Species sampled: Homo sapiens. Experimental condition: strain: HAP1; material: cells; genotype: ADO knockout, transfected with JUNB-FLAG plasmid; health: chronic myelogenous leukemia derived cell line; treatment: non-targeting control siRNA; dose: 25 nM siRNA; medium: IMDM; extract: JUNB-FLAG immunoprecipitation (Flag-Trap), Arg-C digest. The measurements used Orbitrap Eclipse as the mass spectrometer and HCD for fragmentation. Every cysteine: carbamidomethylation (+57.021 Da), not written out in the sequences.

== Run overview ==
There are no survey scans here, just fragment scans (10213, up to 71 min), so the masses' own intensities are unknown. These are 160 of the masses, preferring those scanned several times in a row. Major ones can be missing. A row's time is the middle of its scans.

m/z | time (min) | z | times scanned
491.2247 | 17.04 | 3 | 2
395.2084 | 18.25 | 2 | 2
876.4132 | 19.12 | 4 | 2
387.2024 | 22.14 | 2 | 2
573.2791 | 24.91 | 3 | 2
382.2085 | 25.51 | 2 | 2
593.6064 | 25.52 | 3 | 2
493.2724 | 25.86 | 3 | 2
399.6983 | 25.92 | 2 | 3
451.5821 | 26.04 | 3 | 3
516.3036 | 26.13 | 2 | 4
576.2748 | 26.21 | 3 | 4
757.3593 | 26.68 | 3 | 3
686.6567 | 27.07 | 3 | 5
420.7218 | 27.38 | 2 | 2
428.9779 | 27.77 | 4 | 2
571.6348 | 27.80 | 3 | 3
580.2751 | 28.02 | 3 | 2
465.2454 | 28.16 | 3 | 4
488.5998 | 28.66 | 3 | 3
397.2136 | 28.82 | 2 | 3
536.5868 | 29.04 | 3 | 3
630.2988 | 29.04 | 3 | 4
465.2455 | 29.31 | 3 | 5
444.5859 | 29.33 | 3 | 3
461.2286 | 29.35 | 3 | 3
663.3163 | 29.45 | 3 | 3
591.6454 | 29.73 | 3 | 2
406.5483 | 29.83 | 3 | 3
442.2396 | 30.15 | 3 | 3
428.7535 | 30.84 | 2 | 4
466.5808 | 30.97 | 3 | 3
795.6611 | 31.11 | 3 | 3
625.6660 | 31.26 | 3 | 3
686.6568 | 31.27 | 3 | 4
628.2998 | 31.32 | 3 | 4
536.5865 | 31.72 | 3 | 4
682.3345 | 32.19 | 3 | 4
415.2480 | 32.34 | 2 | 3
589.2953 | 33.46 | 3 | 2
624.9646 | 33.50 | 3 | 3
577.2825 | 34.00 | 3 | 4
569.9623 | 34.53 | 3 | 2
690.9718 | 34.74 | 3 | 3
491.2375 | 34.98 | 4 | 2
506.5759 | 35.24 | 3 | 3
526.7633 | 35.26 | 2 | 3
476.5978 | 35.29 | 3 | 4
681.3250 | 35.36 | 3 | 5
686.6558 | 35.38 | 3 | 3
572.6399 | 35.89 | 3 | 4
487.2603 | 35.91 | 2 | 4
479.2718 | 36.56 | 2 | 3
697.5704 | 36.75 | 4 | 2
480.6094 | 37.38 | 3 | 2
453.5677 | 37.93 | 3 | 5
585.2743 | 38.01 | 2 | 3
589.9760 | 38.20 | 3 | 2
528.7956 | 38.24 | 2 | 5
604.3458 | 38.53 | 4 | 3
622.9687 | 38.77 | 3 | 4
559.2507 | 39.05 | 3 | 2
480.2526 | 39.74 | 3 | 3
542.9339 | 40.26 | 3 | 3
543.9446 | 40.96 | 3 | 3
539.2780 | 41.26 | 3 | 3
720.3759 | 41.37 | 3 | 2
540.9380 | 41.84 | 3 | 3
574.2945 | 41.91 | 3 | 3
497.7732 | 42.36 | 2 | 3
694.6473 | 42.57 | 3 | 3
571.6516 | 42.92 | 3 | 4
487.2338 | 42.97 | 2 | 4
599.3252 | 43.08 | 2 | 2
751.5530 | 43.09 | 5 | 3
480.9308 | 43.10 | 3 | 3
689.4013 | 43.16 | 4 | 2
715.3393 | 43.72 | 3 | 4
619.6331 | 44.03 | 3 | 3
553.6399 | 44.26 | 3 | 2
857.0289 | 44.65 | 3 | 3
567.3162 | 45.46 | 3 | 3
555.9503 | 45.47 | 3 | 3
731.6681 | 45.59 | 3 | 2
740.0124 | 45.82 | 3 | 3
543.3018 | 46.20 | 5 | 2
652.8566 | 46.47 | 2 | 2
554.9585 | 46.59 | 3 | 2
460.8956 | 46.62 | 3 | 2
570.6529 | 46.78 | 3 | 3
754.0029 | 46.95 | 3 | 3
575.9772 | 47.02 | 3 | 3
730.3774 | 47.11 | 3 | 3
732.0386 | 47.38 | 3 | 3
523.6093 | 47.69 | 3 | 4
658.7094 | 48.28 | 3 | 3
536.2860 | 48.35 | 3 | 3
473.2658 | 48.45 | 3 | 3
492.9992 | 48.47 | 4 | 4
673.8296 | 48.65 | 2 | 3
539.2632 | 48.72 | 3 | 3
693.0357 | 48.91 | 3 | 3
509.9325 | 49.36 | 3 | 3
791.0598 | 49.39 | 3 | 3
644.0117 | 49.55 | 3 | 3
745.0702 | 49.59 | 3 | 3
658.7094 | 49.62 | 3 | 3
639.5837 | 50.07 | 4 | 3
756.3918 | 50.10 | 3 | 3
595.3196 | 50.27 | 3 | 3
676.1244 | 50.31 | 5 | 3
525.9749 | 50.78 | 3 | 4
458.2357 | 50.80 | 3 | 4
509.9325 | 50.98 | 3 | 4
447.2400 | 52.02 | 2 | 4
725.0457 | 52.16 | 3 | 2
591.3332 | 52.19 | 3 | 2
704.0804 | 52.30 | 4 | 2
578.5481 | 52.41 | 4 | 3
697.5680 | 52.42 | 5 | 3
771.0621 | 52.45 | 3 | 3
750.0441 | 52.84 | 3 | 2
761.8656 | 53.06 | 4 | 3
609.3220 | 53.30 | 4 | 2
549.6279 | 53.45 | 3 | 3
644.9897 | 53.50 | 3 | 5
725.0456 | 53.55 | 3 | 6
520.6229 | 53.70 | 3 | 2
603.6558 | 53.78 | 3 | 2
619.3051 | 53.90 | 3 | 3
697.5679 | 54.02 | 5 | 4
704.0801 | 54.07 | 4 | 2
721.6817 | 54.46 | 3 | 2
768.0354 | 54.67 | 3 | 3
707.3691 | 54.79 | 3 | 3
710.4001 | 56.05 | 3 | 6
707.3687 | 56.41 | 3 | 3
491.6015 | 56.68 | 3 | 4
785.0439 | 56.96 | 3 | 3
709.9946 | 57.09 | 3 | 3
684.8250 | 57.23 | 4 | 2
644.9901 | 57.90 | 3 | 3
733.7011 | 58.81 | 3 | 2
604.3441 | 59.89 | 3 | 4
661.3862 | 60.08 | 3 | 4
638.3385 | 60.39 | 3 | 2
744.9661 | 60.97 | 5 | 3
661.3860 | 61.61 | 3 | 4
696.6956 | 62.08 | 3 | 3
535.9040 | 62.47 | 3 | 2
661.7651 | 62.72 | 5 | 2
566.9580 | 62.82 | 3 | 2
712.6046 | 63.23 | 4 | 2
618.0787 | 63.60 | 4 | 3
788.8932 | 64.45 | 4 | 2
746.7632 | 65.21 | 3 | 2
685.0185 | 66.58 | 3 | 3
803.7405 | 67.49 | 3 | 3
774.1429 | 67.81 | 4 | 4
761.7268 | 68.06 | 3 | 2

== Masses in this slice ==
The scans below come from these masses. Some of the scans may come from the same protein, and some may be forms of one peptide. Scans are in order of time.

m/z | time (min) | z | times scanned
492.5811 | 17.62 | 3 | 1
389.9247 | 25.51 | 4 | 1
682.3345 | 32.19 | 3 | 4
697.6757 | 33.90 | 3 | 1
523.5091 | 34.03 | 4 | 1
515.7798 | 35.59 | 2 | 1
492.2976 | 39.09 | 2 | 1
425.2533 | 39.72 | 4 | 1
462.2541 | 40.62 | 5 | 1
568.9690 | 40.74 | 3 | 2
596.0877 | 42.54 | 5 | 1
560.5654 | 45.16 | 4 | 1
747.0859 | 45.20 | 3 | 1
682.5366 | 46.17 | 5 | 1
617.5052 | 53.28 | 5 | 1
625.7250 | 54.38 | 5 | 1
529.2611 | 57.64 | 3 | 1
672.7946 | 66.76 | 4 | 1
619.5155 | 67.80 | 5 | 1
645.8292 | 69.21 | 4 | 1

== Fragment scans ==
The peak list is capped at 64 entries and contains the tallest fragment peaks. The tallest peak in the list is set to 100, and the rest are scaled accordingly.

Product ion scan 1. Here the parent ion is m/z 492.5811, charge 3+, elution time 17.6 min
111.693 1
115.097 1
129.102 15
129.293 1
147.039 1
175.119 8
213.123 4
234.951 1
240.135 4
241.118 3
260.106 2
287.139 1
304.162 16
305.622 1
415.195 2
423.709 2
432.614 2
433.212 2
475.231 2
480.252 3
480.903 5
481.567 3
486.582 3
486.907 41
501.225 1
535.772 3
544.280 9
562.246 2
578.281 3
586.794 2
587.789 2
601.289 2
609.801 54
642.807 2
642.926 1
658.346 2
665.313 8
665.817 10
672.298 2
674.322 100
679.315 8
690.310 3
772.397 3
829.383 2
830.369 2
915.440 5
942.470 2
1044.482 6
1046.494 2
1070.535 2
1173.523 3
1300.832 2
Best hit: KEMQLRQEEER (high, 99%)
From: Splicing factor, proline- and glutamine-rich (SFPQ, P23246)
Peaks accounted for:
175.119  y1
240.135  b2-18
241.118  b2-17
260.106  int. MQ
287.139  y2-17
304.162  y2
415.195  y3-18
423.709  y6^2+
433.212  y3
480.252  y7^2+
486.582  precursor-18^3+
486.907  precursor-17^3+
535.772  y8-17^2+
544.280  y8^2+
562.246  y4
578.281  b9-17^2+
586.794  b9^2+
601.289  y9-17^2+
609.801  y9^2+
642.807  b10-17^2+
665.313  y10-18^2+
665.817  y10-17^2+
672.298  y5-18
674.322  y10^2+
690.310  y5
829.383  y6-17
942.470  y7-17
1070.535  y8-17

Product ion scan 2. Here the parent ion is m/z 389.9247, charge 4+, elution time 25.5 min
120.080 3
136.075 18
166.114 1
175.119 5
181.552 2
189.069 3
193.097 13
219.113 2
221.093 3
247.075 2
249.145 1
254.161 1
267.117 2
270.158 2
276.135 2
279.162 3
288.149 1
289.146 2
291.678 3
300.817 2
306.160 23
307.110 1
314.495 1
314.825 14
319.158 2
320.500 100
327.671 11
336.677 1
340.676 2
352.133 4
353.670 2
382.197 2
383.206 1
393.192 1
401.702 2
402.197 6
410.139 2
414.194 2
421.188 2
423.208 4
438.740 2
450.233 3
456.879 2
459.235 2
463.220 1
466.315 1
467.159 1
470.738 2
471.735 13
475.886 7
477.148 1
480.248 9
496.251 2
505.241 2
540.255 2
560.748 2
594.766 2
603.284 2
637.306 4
Best hit: MGYMDPRERDMR (high, 99%)
From: Splicing factor, proline- and glutamine-rich (SFPQ, P23246)
Peaks accounted for:
136.075  Y immonium
175.119  y1
189.069  b2
193.097  y4^3+
221.093  int. GY
247.075  int. MD
254.161  int. PR
288.149  y6^3+
289.146  y4^2+
306.160  y2
320.500  y7^3+
352.133  b3
353.670  y5^2+
383.206  int. PRE
410.139  int. YMD
421.188  y3
423.208  y6-17^2+
456.879  y10^3+
467.159  int. GYMD
471.735  y7-17^2+
475.886  y11^3+
480.248  y7^2+
594.766  y9-17^2+
603.284  y9^2+

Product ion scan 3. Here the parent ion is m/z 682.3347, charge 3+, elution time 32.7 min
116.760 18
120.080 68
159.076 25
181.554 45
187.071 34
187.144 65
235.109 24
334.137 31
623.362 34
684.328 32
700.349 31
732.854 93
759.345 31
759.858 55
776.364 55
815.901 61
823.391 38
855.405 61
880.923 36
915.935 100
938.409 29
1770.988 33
Best hit: no peptide assigned

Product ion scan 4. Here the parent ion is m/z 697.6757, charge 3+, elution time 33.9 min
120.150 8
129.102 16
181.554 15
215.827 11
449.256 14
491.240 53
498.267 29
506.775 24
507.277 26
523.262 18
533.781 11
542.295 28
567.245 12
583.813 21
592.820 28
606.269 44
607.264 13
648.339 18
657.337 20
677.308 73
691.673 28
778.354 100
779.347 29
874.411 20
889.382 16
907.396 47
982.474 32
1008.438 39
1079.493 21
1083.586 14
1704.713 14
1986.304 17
Best hit: KLQRELEDATETADAMNR (fairly high, 90%)
From: Myosin-9 (MYH9, P35579)
Peaks accounted for:
449.256  b7^2+
491.240  y4
498.267  b8-17^2+
506.775  b8^2+
507.277  b8^2+ isotope
533.781  b9-17^2+
542.295  b9^2+
583.813  b10-18^2+
592.820  b10^2+
606.269  y5
648.339  b11-18^2+
657.337  b11^2+
677.308  y6
691.673  precursor-18^3+
778.354  y7
889.382  y8-18
907.396  y8
1008.438  y9
1079.493  y10
1083.586  b9

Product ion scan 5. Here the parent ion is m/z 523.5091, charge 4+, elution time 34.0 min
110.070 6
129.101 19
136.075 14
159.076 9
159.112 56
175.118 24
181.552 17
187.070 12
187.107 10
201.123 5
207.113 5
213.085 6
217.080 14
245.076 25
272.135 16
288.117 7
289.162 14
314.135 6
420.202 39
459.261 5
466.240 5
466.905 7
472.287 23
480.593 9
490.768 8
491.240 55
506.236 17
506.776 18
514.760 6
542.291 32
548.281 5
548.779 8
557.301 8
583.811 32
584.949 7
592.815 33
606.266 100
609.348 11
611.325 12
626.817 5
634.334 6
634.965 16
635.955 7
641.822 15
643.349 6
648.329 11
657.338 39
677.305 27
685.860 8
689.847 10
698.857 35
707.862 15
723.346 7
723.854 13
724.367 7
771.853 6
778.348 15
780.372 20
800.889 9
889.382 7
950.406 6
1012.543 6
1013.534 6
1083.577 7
The same neutral mass as scan 4, at another charge and at about the same time. Shared peaks include scan 4's b9, b9^2+, b10^2+, b11^2+, y4, y5, y6 and y7.
Best hit: KLQRELEDATETADAMNR (high, 99%)
From: Myosin-9 (MYH9, P35579)
Peaks accounted for:
159.076  int. DA-28
175.118  y1
187.070  int. DA
217.080  int. ED-28
245.076  int. ED
272.135  y2-17
288.117  int. DAT
289.162  y2
420.202  y3
491.240  y4
506.776  b8^2+
542.291  b9^2+
583.811  b10-18^2+
592.815  b10^2+
606.266  y5
648.329  b11-18^2+
657.338  b11^2+
677.305  y6
698.857  b12-18^2+
707.862  b12^2+
778.348  y7
800.889  b14^2+
889.382  y8-18
1012.543  b8
1083.577  b9

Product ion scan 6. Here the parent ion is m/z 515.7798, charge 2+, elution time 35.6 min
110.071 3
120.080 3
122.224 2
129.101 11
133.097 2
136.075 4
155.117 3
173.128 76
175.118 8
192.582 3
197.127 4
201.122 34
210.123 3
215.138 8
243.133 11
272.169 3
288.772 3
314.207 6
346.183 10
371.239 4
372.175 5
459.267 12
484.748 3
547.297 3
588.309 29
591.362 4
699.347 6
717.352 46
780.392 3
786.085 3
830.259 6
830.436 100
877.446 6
Best hit: TVLEEIGNR (high, 99%)
From: G2/mitotic-specific cyclin-B2 (CCNB2, O95067)
Peaks accounted for:
173.128  a2
175.118  y1
201.122  b2
215.138  int. LE-28
243.133  int. LE
314.207  b3
346.183  y3
372.175  int. LEE
459.267  y4
588.309  y5
699.347  y6-18
717.352  y6
830.436  y7

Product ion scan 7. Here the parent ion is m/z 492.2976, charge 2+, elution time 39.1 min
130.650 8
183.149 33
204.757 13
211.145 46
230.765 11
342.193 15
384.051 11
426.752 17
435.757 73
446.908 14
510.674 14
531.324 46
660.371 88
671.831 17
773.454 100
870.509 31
Best hit: LPLESAVVR (high, 99%)
From: DNA excision repair protein ERCC-5 (ERCC5, P28715)
Peaks accounted for:
183.149  a2
211.145  b2
426.752  y8-18^2+
435.757  y8^2+
531.324  y5
660.371  y6
773.454  y7
870.509  y8

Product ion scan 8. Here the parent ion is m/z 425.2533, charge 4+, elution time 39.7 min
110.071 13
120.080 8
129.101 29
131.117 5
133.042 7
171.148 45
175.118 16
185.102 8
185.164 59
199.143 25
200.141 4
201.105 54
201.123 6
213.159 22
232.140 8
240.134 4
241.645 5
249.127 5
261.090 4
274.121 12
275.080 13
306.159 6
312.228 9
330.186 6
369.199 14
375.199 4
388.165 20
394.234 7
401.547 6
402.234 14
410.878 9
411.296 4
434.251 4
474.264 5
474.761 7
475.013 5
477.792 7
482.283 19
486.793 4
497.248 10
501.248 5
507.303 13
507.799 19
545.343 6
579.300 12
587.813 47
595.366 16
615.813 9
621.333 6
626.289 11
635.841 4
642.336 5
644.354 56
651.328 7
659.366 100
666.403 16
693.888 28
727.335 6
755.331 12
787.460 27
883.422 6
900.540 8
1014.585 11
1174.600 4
Best hit: LVVVLCNLKPQKMR (high, 99%)
From: Tyrosine--tRNA ligase, cytoplasmic (YARS1, P54577)
Peaks accounted for:
133.042  C(cam) immonium
171.148  int. VV-28
175.118  y1
185.164  a2
199.143  int. VV
213.159  b2
274.121  int. LC
275.080  int. CN
306.159  y2
312.228  b3
330.186  y5^2+
388.165  int. LCN
394.234  y6^2+
411.296  b4
434.251  y3
501.248  int. LCNL
507.799  y8^2+
579.300  y9-17^2+
587.813  y9^2+
635.841  y10-17^2+
642.336  y5-17
644.354  y10^2+
659.366  y5
666.403  b6-18
693.888  y11^2+
787.460  y6
900.540  y7
1014.585  y8

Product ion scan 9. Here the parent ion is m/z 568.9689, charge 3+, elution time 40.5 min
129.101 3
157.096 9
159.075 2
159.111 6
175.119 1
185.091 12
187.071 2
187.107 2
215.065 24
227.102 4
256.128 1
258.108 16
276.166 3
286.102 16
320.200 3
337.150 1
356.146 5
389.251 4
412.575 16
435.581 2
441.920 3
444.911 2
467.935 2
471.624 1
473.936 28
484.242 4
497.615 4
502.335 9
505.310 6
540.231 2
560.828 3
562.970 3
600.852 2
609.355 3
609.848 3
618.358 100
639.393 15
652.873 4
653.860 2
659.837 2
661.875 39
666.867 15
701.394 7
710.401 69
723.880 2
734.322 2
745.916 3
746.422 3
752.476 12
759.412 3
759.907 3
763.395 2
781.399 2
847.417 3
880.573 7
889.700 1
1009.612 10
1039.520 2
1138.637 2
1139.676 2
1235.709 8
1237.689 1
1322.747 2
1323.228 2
Best hit: [Acetyl]-GDAPSPEEKLHLITR (high, 99%)
From: Tyrosine--tRNA ligase, cytoplasmic (YARS1, P54577)
Peaks accounted for:
157.096  int. PS-28
175.119  y1
185.091  int. PS
187.071  a2
215.065  b2
227.102  int. PE
256.128  int. APS
258.108  a3
276.166  y2
286.102  b3
320.200  y5^2+
356.146  int. PEE
389.251  y3
473.936  y12^3+
484.242  int. PEEK
497.615  y13^3+
502.335  y4
505.310  y8^2+
540.231  int. PSPEE
560.828  y9-18^2+
562.970  precursor-18^3+
609.355  y10-18^2+
609.848  y10-17^2+
618.358  y10^2+
639.393  y5
652.873  y11-18^2+
661.875  y11^2+
701.394  y12-18^2+
710.401  y12^2+
745.916  y13^2+
746.422  y13^2+ isotope
752.476  y6
880.573  y7
1009.612  y8
1235.709  y10
1322.747  y11

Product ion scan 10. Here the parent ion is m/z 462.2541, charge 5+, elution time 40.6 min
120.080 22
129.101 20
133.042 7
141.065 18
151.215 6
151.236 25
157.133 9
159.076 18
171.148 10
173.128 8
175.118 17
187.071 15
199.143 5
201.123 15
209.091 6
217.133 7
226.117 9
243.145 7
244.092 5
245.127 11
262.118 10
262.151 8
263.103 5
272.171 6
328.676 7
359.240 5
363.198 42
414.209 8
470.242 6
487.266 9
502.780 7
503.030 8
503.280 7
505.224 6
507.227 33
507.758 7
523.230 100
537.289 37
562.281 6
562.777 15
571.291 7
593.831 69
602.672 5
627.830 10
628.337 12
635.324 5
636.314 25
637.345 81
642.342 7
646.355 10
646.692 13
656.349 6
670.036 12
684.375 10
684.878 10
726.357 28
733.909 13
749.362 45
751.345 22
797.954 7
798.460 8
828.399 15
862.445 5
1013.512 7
Best hit: GELANEVKVLLQGKGDSEHKR (high, 99%)
From: Myosin-9 (MYH9, P35579)
Peaks accounted for:
159.076  a2
175.118  y1
187.071  b2
328.676  y5^2+
470.242  y8-17^2+
562.281  y10-18^2+
562.777  y10-17^2+
571.291  y10^2+
627.830  y11^2+
628.337  y11^2+ isotope
646.355  y17^3+
646.692  y17^3+ isotope
656.349  y5
670.036  y18^3+
684.375  y12^2+
684.878  y12^2+ isotope
733.909  y13^2+
797.954  y14^2+
798.460  y14^2+ isotope
828.399  y7
1013.512  y9
Another precursor seems to contribute: NKPFFDICTSR/3 at m/z 462.23, with b2 243.145, y2 262.151, y3 363.198, b4 487.266, y4 523.230, y5 636.314, b6 749.362, y6 751.345, b7 862.445

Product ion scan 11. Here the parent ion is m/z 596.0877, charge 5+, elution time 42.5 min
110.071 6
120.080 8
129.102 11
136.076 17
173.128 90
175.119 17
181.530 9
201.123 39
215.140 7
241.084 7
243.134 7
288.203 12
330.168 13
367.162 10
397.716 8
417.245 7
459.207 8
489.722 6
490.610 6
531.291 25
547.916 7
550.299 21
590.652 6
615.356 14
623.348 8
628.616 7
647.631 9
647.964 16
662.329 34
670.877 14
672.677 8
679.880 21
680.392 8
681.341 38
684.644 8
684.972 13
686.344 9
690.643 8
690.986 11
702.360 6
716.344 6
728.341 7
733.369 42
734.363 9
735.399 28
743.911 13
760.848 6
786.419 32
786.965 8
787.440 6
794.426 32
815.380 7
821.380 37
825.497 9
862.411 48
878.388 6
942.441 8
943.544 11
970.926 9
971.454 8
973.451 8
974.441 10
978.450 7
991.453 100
Best hit: HEIAVMLLEGGANPDAKDHYEATAMHR (fairly high, 90%)
From: 26S proteasome non-ATPase regulatory subunit 10 (PSMD10, O75832)
Peaks accounted for:
110.071  H immonium
136.076  Y immonium
175.119  y1
397.716  b7^2+
489.722  y8^2+
547.916  y14^3+
550.299  b5
628.616  y17^3+
647.631  y18^3+
647.964  y18^3+ isotope
681.341  b6
686.344  y6
690.643  y19^3+
728.341  y20^3+
794.426  b7
815.380  y7
821.380  y14^2+
878.388  y15^2+
942.441  y17^2+
970.926  y18^2+
978.450  y8
Another precursor seems to contribute: SIEEAMNEIR/2 at m/z 596.29, with b2 201.123, y2 288.203, b3 330.168, y3 417.245, b4 459.207, y4 531.291, y5 662.329, y6 733.369, y7 862.411, y8 991.453

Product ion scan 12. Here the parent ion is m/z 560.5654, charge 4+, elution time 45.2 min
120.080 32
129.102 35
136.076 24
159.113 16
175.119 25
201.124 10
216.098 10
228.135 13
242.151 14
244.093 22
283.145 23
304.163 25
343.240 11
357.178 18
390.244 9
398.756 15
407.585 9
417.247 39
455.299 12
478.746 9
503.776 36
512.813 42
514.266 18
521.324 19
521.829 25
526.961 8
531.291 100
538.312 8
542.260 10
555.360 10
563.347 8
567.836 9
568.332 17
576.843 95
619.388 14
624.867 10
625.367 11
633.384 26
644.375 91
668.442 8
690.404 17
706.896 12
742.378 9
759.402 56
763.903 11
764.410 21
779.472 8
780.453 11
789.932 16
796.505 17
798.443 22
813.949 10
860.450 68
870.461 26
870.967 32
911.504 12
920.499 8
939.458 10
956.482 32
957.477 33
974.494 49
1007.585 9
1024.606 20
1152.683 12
Best hit: LKKANLQIDQINTDLNLER (high, 99%)
From: Myosin-9 (MYH9, P35579)
Peaks accounted for:
175.119  y1
216.098  int. NT
228.135  int. NL
242.151  int. LQ
244.093  int. DQ
304.163  y2
357.178  int. QID
390.244  b7-17^2+
398.756  b7^2+
417.247  y3
455.299  b8^2+
478.746  y8-18^2+
512.813  b9^2+
514.266  y4-17
531.291  y4
555.360  b5
567.836  b10-18^2+
568.332  b10-17^2+
576.843  b10^2+
624.867  b11-17^2+
625.367  b11-17^2+ isotope
633.384  b11^2+
644.375  y5
668.442  b6
690.404  b12^2+
742.378  y6-17
759.402  y6
789.932  b14-17^2+
796.505  b7
798.443  b14^2+
860.450  y7
956.482  y8-18
957.477  y8-18 isotope
974.494  y8
1007.585  b9-17
1152.683  b10

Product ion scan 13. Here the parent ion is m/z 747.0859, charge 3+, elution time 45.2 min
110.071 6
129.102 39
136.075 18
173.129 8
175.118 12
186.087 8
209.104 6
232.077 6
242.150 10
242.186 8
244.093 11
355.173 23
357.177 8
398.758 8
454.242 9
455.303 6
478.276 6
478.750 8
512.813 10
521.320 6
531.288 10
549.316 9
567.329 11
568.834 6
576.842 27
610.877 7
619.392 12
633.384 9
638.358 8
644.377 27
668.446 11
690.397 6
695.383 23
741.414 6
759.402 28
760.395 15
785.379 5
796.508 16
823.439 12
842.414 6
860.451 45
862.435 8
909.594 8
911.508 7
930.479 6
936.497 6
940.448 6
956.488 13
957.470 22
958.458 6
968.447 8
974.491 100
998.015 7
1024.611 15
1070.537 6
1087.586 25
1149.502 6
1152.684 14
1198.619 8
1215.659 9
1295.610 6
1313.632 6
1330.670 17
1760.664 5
The same neutral mass as scan 12, in a different charge state and at about the same time. The peaks in common include that scan's b11^2+, b12^2+, y1, y4, y5, y6, y7 and y8.
Best hit: LKKANLQIDQINTDLNLER (high, 99%)
From: Myosin-9 (MYH9, P35579)
Peaks accounted for:
175.118  y1
186.087  int. AN
242.150  int. LQ
242.186  b2
244.093  int. DQ
357.177  int. QID
398.758  b7^2+
455.303  b8^2+
478.750  y8-18^2+
512.813  b9^2+
531.288  y4
576.842  b10^2+
633.384  b11^2+
644.377  y5
668.446  b6
690.397  b12^2+
741.414  precursor-17^3+
759.402  y6
796.508  b7
860.451  y7
909.594  b8
956.488  y8-18
957.470  y8-17
974.491  y8
1024.611  b9
1070.537  y9-17
1087.586  y9
1152.684  b10
1198.619  y10-17
1313.632  y11-17
1330.670  y11

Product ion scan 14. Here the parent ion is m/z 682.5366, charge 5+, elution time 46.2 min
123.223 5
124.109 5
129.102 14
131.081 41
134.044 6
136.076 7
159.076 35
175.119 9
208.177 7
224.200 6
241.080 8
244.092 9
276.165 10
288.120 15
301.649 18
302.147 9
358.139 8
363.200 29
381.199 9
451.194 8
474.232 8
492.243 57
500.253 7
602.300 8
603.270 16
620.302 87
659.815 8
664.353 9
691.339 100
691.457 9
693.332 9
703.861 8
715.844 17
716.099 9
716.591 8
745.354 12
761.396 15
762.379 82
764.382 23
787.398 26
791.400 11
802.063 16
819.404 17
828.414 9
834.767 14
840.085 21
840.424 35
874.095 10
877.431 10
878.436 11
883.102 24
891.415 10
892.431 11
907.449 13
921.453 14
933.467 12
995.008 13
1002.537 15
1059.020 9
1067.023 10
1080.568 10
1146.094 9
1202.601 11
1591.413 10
Best hit: SAESCATWKVQKEEKLIGLMNNEAAQESTR (fairly high, 90%)
From: Serine/threonine-protein kinase VRK2 (VRK2, Q86Y07)
Peaks accounted for:
131.081  a2
159.076  b2
175.119  y1
244.092  int. NE
276.165  y2
288.120  b3
301.649  y5-18^2+
363.200  y3
474.232  y4-18
492.243  y4
602.300  y5-18
603.270  y5-17
620.302  y5
691.339  y6
745.354  y7-17
762.379  y7
802.063  b21^3+
840.085  b22^3+
840.424  b22^3+ isotope
883.102  b23^3+
891.415  y8
995.008  b17^2+
1202.601  b21^2+

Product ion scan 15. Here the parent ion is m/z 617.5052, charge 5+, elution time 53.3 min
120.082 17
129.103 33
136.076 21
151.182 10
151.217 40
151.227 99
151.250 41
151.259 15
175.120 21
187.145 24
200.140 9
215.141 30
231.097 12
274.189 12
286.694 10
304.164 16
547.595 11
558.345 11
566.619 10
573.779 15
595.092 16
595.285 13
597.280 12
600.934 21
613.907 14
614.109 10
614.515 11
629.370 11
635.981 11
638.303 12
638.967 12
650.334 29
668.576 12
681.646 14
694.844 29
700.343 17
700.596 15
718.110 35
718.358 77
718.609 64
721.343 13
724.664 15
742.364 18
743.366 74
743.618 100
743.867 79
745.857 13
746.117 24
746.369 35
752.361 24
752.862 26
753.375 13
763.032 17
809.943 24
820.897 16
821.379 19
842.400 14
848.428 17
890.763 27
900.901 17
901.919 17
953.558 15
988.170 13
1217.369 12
Best hit: LTAKKQELEEICHDLEARVEEEEER (high, 99%)
From: Myosin-9 (MYH9, P35579)
Peaks accounted for:
175.120  y1
187.145  a2
215.141  b2
304.164  y2
547.595  y13^3+
573.779  y9^2+
600.934  y14^3+
613.907  precursor-18^5+
614.109  precursor-17^5+
638.303  y10^2+
681.646  y16^3+
694.844  y11^2+
724.664  y17^3+
752.361  y12^2+
752.862  y12^2+ isotope
820.897  y13^2+
848.428  b14^2+
890.763  y21^3+
900.901  y14^2+

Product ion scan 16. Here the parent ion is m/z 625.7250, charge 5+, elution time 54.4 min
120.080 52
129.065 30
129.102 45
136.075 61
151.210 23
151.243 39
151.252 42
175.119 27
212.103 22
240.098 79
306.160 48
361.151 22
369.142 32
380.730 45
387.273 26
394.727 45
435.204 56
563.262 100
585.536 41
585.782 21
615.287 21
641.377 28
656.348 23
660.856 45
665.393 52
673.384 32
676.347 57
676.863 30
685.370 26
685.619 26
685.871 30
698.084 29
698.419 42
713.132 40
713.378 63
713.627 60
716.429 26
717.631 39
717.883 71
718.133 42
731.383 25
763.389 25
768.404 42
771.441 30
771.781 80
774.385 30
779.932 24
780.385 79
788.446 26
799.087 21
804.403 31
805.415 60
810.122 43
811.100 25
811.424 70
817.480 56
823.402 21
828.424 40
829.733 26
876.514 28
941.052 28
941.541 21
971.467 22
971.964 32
Best hit: EQEVNILKKTLEEEAKTHEAQIQEMR (fairly high, 90%)
From: Myosin-9 (MYH9, P35579)
Peaks accounted for:
175.119  y1
240.098  b2-18
306.160  y2
369.142  b3-18
435.204  y3
563.262  y4
676.347  y5
804.403  y6
971.467  y16^2+
971.964  y16^2+ isotope

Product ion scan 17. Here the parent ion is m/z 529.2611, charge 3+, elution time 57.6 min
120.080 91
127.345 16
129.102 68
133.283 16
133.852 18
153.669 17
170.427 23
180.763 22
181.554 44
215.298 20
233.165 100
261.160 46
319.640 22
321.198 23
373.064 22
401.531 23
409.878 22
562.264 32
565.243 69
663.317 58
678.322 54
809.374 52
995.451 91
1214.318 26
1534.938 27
Best hit: FLAMKWMITECR (high, 99%)
From: Small ribosomal subunit protein uS7m (MRPS7, Q9Y2R9)
Peaks accounted for:
120.080  F immonium
233.165  a2
261.160  b2
562.264  y8^2+
565.243  y4
663.317  y10^2+
678.322  y5
809.374  y6
995.451  y7

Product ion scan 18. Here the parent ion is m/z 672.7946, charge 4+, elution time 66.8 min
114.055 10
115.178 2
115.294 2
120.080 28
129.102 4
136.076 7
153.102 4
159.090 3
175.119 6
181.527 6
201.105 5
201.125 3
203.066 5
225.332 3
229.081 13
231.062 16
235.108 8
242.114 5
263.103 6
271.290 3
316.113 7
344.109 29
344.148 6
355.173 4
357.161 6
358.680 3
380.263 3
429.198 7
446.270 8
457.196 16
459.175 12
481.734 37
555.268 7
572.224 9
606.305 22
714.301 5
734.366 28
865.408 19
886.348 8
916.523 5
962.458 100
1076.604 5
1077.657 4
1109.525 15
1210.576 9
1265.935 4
Best hit: [Acetyl]-ADDLDFETGDAGASATFPMQCSALR (high, 99%)
From: Eukaryotic translation initiation factor 5A-1 (EIF5A, P63241) (or a close relative)
Peaks accounted for:
114.055  b1
120.080  F immonium
175.119  y1
203.066  int. DD-28
229.081  b2
231.062  int. DD
235.108  int. DF-28
263.103  int. DF
316.113  a3
344.109  b3
344.148  int. DDL
357.161  int. PMQ
358.680  y6-18^2+
429.198  a4
446.270  y4
457.196  b4
459.175  int. DDLD
481.734  y8^2+
555.268  y9^2+
572.224  b5
606.305  y5
734.366  y6
865.408  y7
962.458  y8
1109.525  y9
1210.576  y10

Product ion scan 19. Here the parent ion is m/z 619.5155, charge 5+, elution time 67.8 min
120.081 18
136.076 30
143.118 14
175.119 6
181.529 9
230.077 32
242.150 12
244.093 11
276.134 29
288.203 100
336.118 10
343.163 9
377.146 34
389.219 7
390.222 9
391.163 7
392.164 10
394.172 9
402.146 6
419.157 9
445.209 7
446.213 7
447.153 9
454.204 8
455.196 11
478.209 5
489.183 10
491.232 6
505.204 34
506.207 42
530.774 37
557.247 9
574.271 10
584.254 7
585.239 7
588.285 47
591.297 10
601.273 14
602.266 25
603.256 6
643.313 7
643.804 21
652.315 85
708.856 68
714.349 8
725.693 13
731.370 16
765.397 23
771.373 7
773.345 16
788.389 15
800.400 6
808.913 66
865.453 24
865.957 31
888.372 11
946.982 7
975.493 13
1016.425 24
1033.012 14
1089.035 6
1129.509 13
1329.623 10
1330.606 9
Best hit: NDFQLIGIQDGYLSLLQDSGEVREDLR (high, 99%)
From: Eukaryotic translation initiation factor 5A-1 (EIF5A, P63241)
Peaks accounted for:
120.081  F immonium
136.076  Y immonium
175.119  y1
230.077  b2
242.150  int. QL
244.093  int. QD
276.134  int. FQ
288.203  y2
336.118  int. DGY
377.146  b3
389.219  int. FQL
391.163  int. DFQ
505.204  b4
530.774  y9^2+
588.285  y10^2+
643.313  y11-18^2+
643.804  y11-17^2+
652.315  y11^2+
708.856  y12^2+
714.349  b6-17
731.370  b6
765.397  y13^2+
771.373  b7-17
788.389  b7
800.400  y14-17^2+
808.913  y14^2+
865.453  y15^2+
865.957  y15^2+ isotope
946.982  y16^2+
975.493  y17^2+
1033.012  y18^2+

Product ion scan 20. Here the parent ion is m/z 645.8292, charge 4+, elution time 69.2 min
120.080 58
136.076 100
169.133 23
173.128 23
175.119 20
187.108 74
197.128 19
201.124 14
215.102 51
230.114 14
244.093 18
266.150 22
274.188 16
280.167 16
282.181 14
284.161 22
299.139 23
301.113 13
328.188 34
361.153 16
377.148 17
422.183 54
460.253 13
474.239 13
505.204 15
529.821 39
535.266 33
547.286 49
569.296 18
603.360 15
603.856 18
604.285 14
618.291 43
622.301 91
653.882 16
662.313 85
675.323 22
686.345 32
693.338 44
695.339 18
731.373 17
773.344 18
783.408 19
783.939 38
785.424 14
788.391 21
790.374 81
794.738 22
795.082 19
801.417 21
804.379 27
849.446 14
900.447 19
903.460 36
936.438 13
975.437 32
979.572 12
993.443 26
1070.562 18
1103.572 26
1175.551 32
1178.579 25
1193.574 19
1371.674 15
Compared with scan 19, the neutral mass is about 513.25 Da lighter. Shared peaks include scan 19's b3, b4, b6, b7 and y1.
Best hit: NDFQLIGIQDGYLSLLQDSGEVR (high, 99%)
From: Eukaryotic translation initiation factor 5A-1 (EIF5A, P63241)
Peaks accounted for:
120.080  F immonium
136.076  Y immonium
175.119  y1
274.188  y2
301.113  int. QDG
377.148  b3
460.253  y4
505.204  b4
547.286  y5
618.291  b5
662.313  y6
731.373  b6
773.344  y7-17
788.391  b7
790.374  y7
903.460  y8
1103.572  y10

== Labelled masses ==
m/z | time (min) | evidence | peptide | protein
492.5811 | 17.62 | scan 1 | KEMQLRQEEER | SFPQ
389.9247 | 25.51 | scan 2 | MGYMDPRERDMR | SFPQ
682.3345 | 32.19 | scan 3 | unlabelled | -
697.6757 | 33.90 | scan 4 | KLQRELEDATETADAMNR | MYH9
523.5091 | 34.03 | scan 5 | KLQRELEDATETADAMNR | MYH9
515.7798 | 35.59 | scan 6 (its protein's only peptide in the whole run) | TVLEEIGNR | CCNB2 (rests on one peptide)
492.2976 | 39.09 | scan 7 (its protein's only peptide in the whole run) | LPLESAVVR | ERCC5 (rests on one peptide)
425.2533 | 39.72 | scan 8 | LVVVLCNLKPQKMR | YARS1
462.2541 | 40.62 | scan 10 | GELANEVKVLLQGKGDSEHKR | MYH9
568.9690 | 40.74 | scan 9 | [Acetyl]-GDAPSPEEKLHLITR | YARS1
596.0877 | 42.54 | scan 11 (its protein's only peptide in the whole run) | HEIAVMLLEGGANPDAKDHYEATAMHR | PSMD10 (rests on one peptide)
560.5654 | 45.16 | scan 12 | LKKANLQIDQINTDLNLER | MYH9
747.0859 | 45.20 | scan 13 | LKKANLQIDQINTDLNLER | MYH9
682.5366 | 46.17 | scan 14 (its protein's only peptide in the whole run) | SAESCATWKVQKEEKLIGLMNNEAAQESTR | VRK2 (rests on one peptide)
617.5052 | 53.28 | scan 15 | LTAKKQELEEICHDLEARVEEEEER | MYH9
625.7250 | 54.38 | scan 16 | EQEVNILKKTLEEEAKTHEAQIQEMR | MYH9
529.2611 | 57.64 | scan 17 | FLAMKWMITECR | MRPS7
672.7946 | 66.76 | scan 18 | [Acetyl]-ADDLDFETGDAGASATFPMQCSALR | EIF5A (or a close relative)
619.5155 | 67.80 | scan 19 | NDFQLIGIQDGYLSLLQDSGEVREDLR | EIF5A
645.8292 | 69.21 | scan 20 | NDFQLIGIQDGYLSLLQDSGEVR | EIF5A

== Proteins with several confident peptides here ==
- Scans 1 and 2: 2 peptides of Splicing factor, proline- and glutamine-rich (SFPQ, P23246). These scans cover residues 561-571 and 600-611 of its 707 residues.
- Scans 4, 5, 10, 12, 13, 15 and 16: 5 peptides of Myosin-9 (MYH9, P35579). These scans cover residues 906-930, 1166-1191, 1227-1247, 1752-1770 and 1895-1912 of its 1960 residues.
- Scans 8 and 9: 2 peptides of Tyrosine--tRNA ligase, cytoplasmic (YARS1, P54577). These scans cover residues 2-16 and 419-432 of its 528 residues.
- Scans 18, 19 and 20: 3 peptides of Eukaryotic translation initiation factor 5A-1 (EIF5A, P63241). These scans cover residues 2-26 and 87-113 of its 154 residues. 1 of the peptides could also come from a close relative.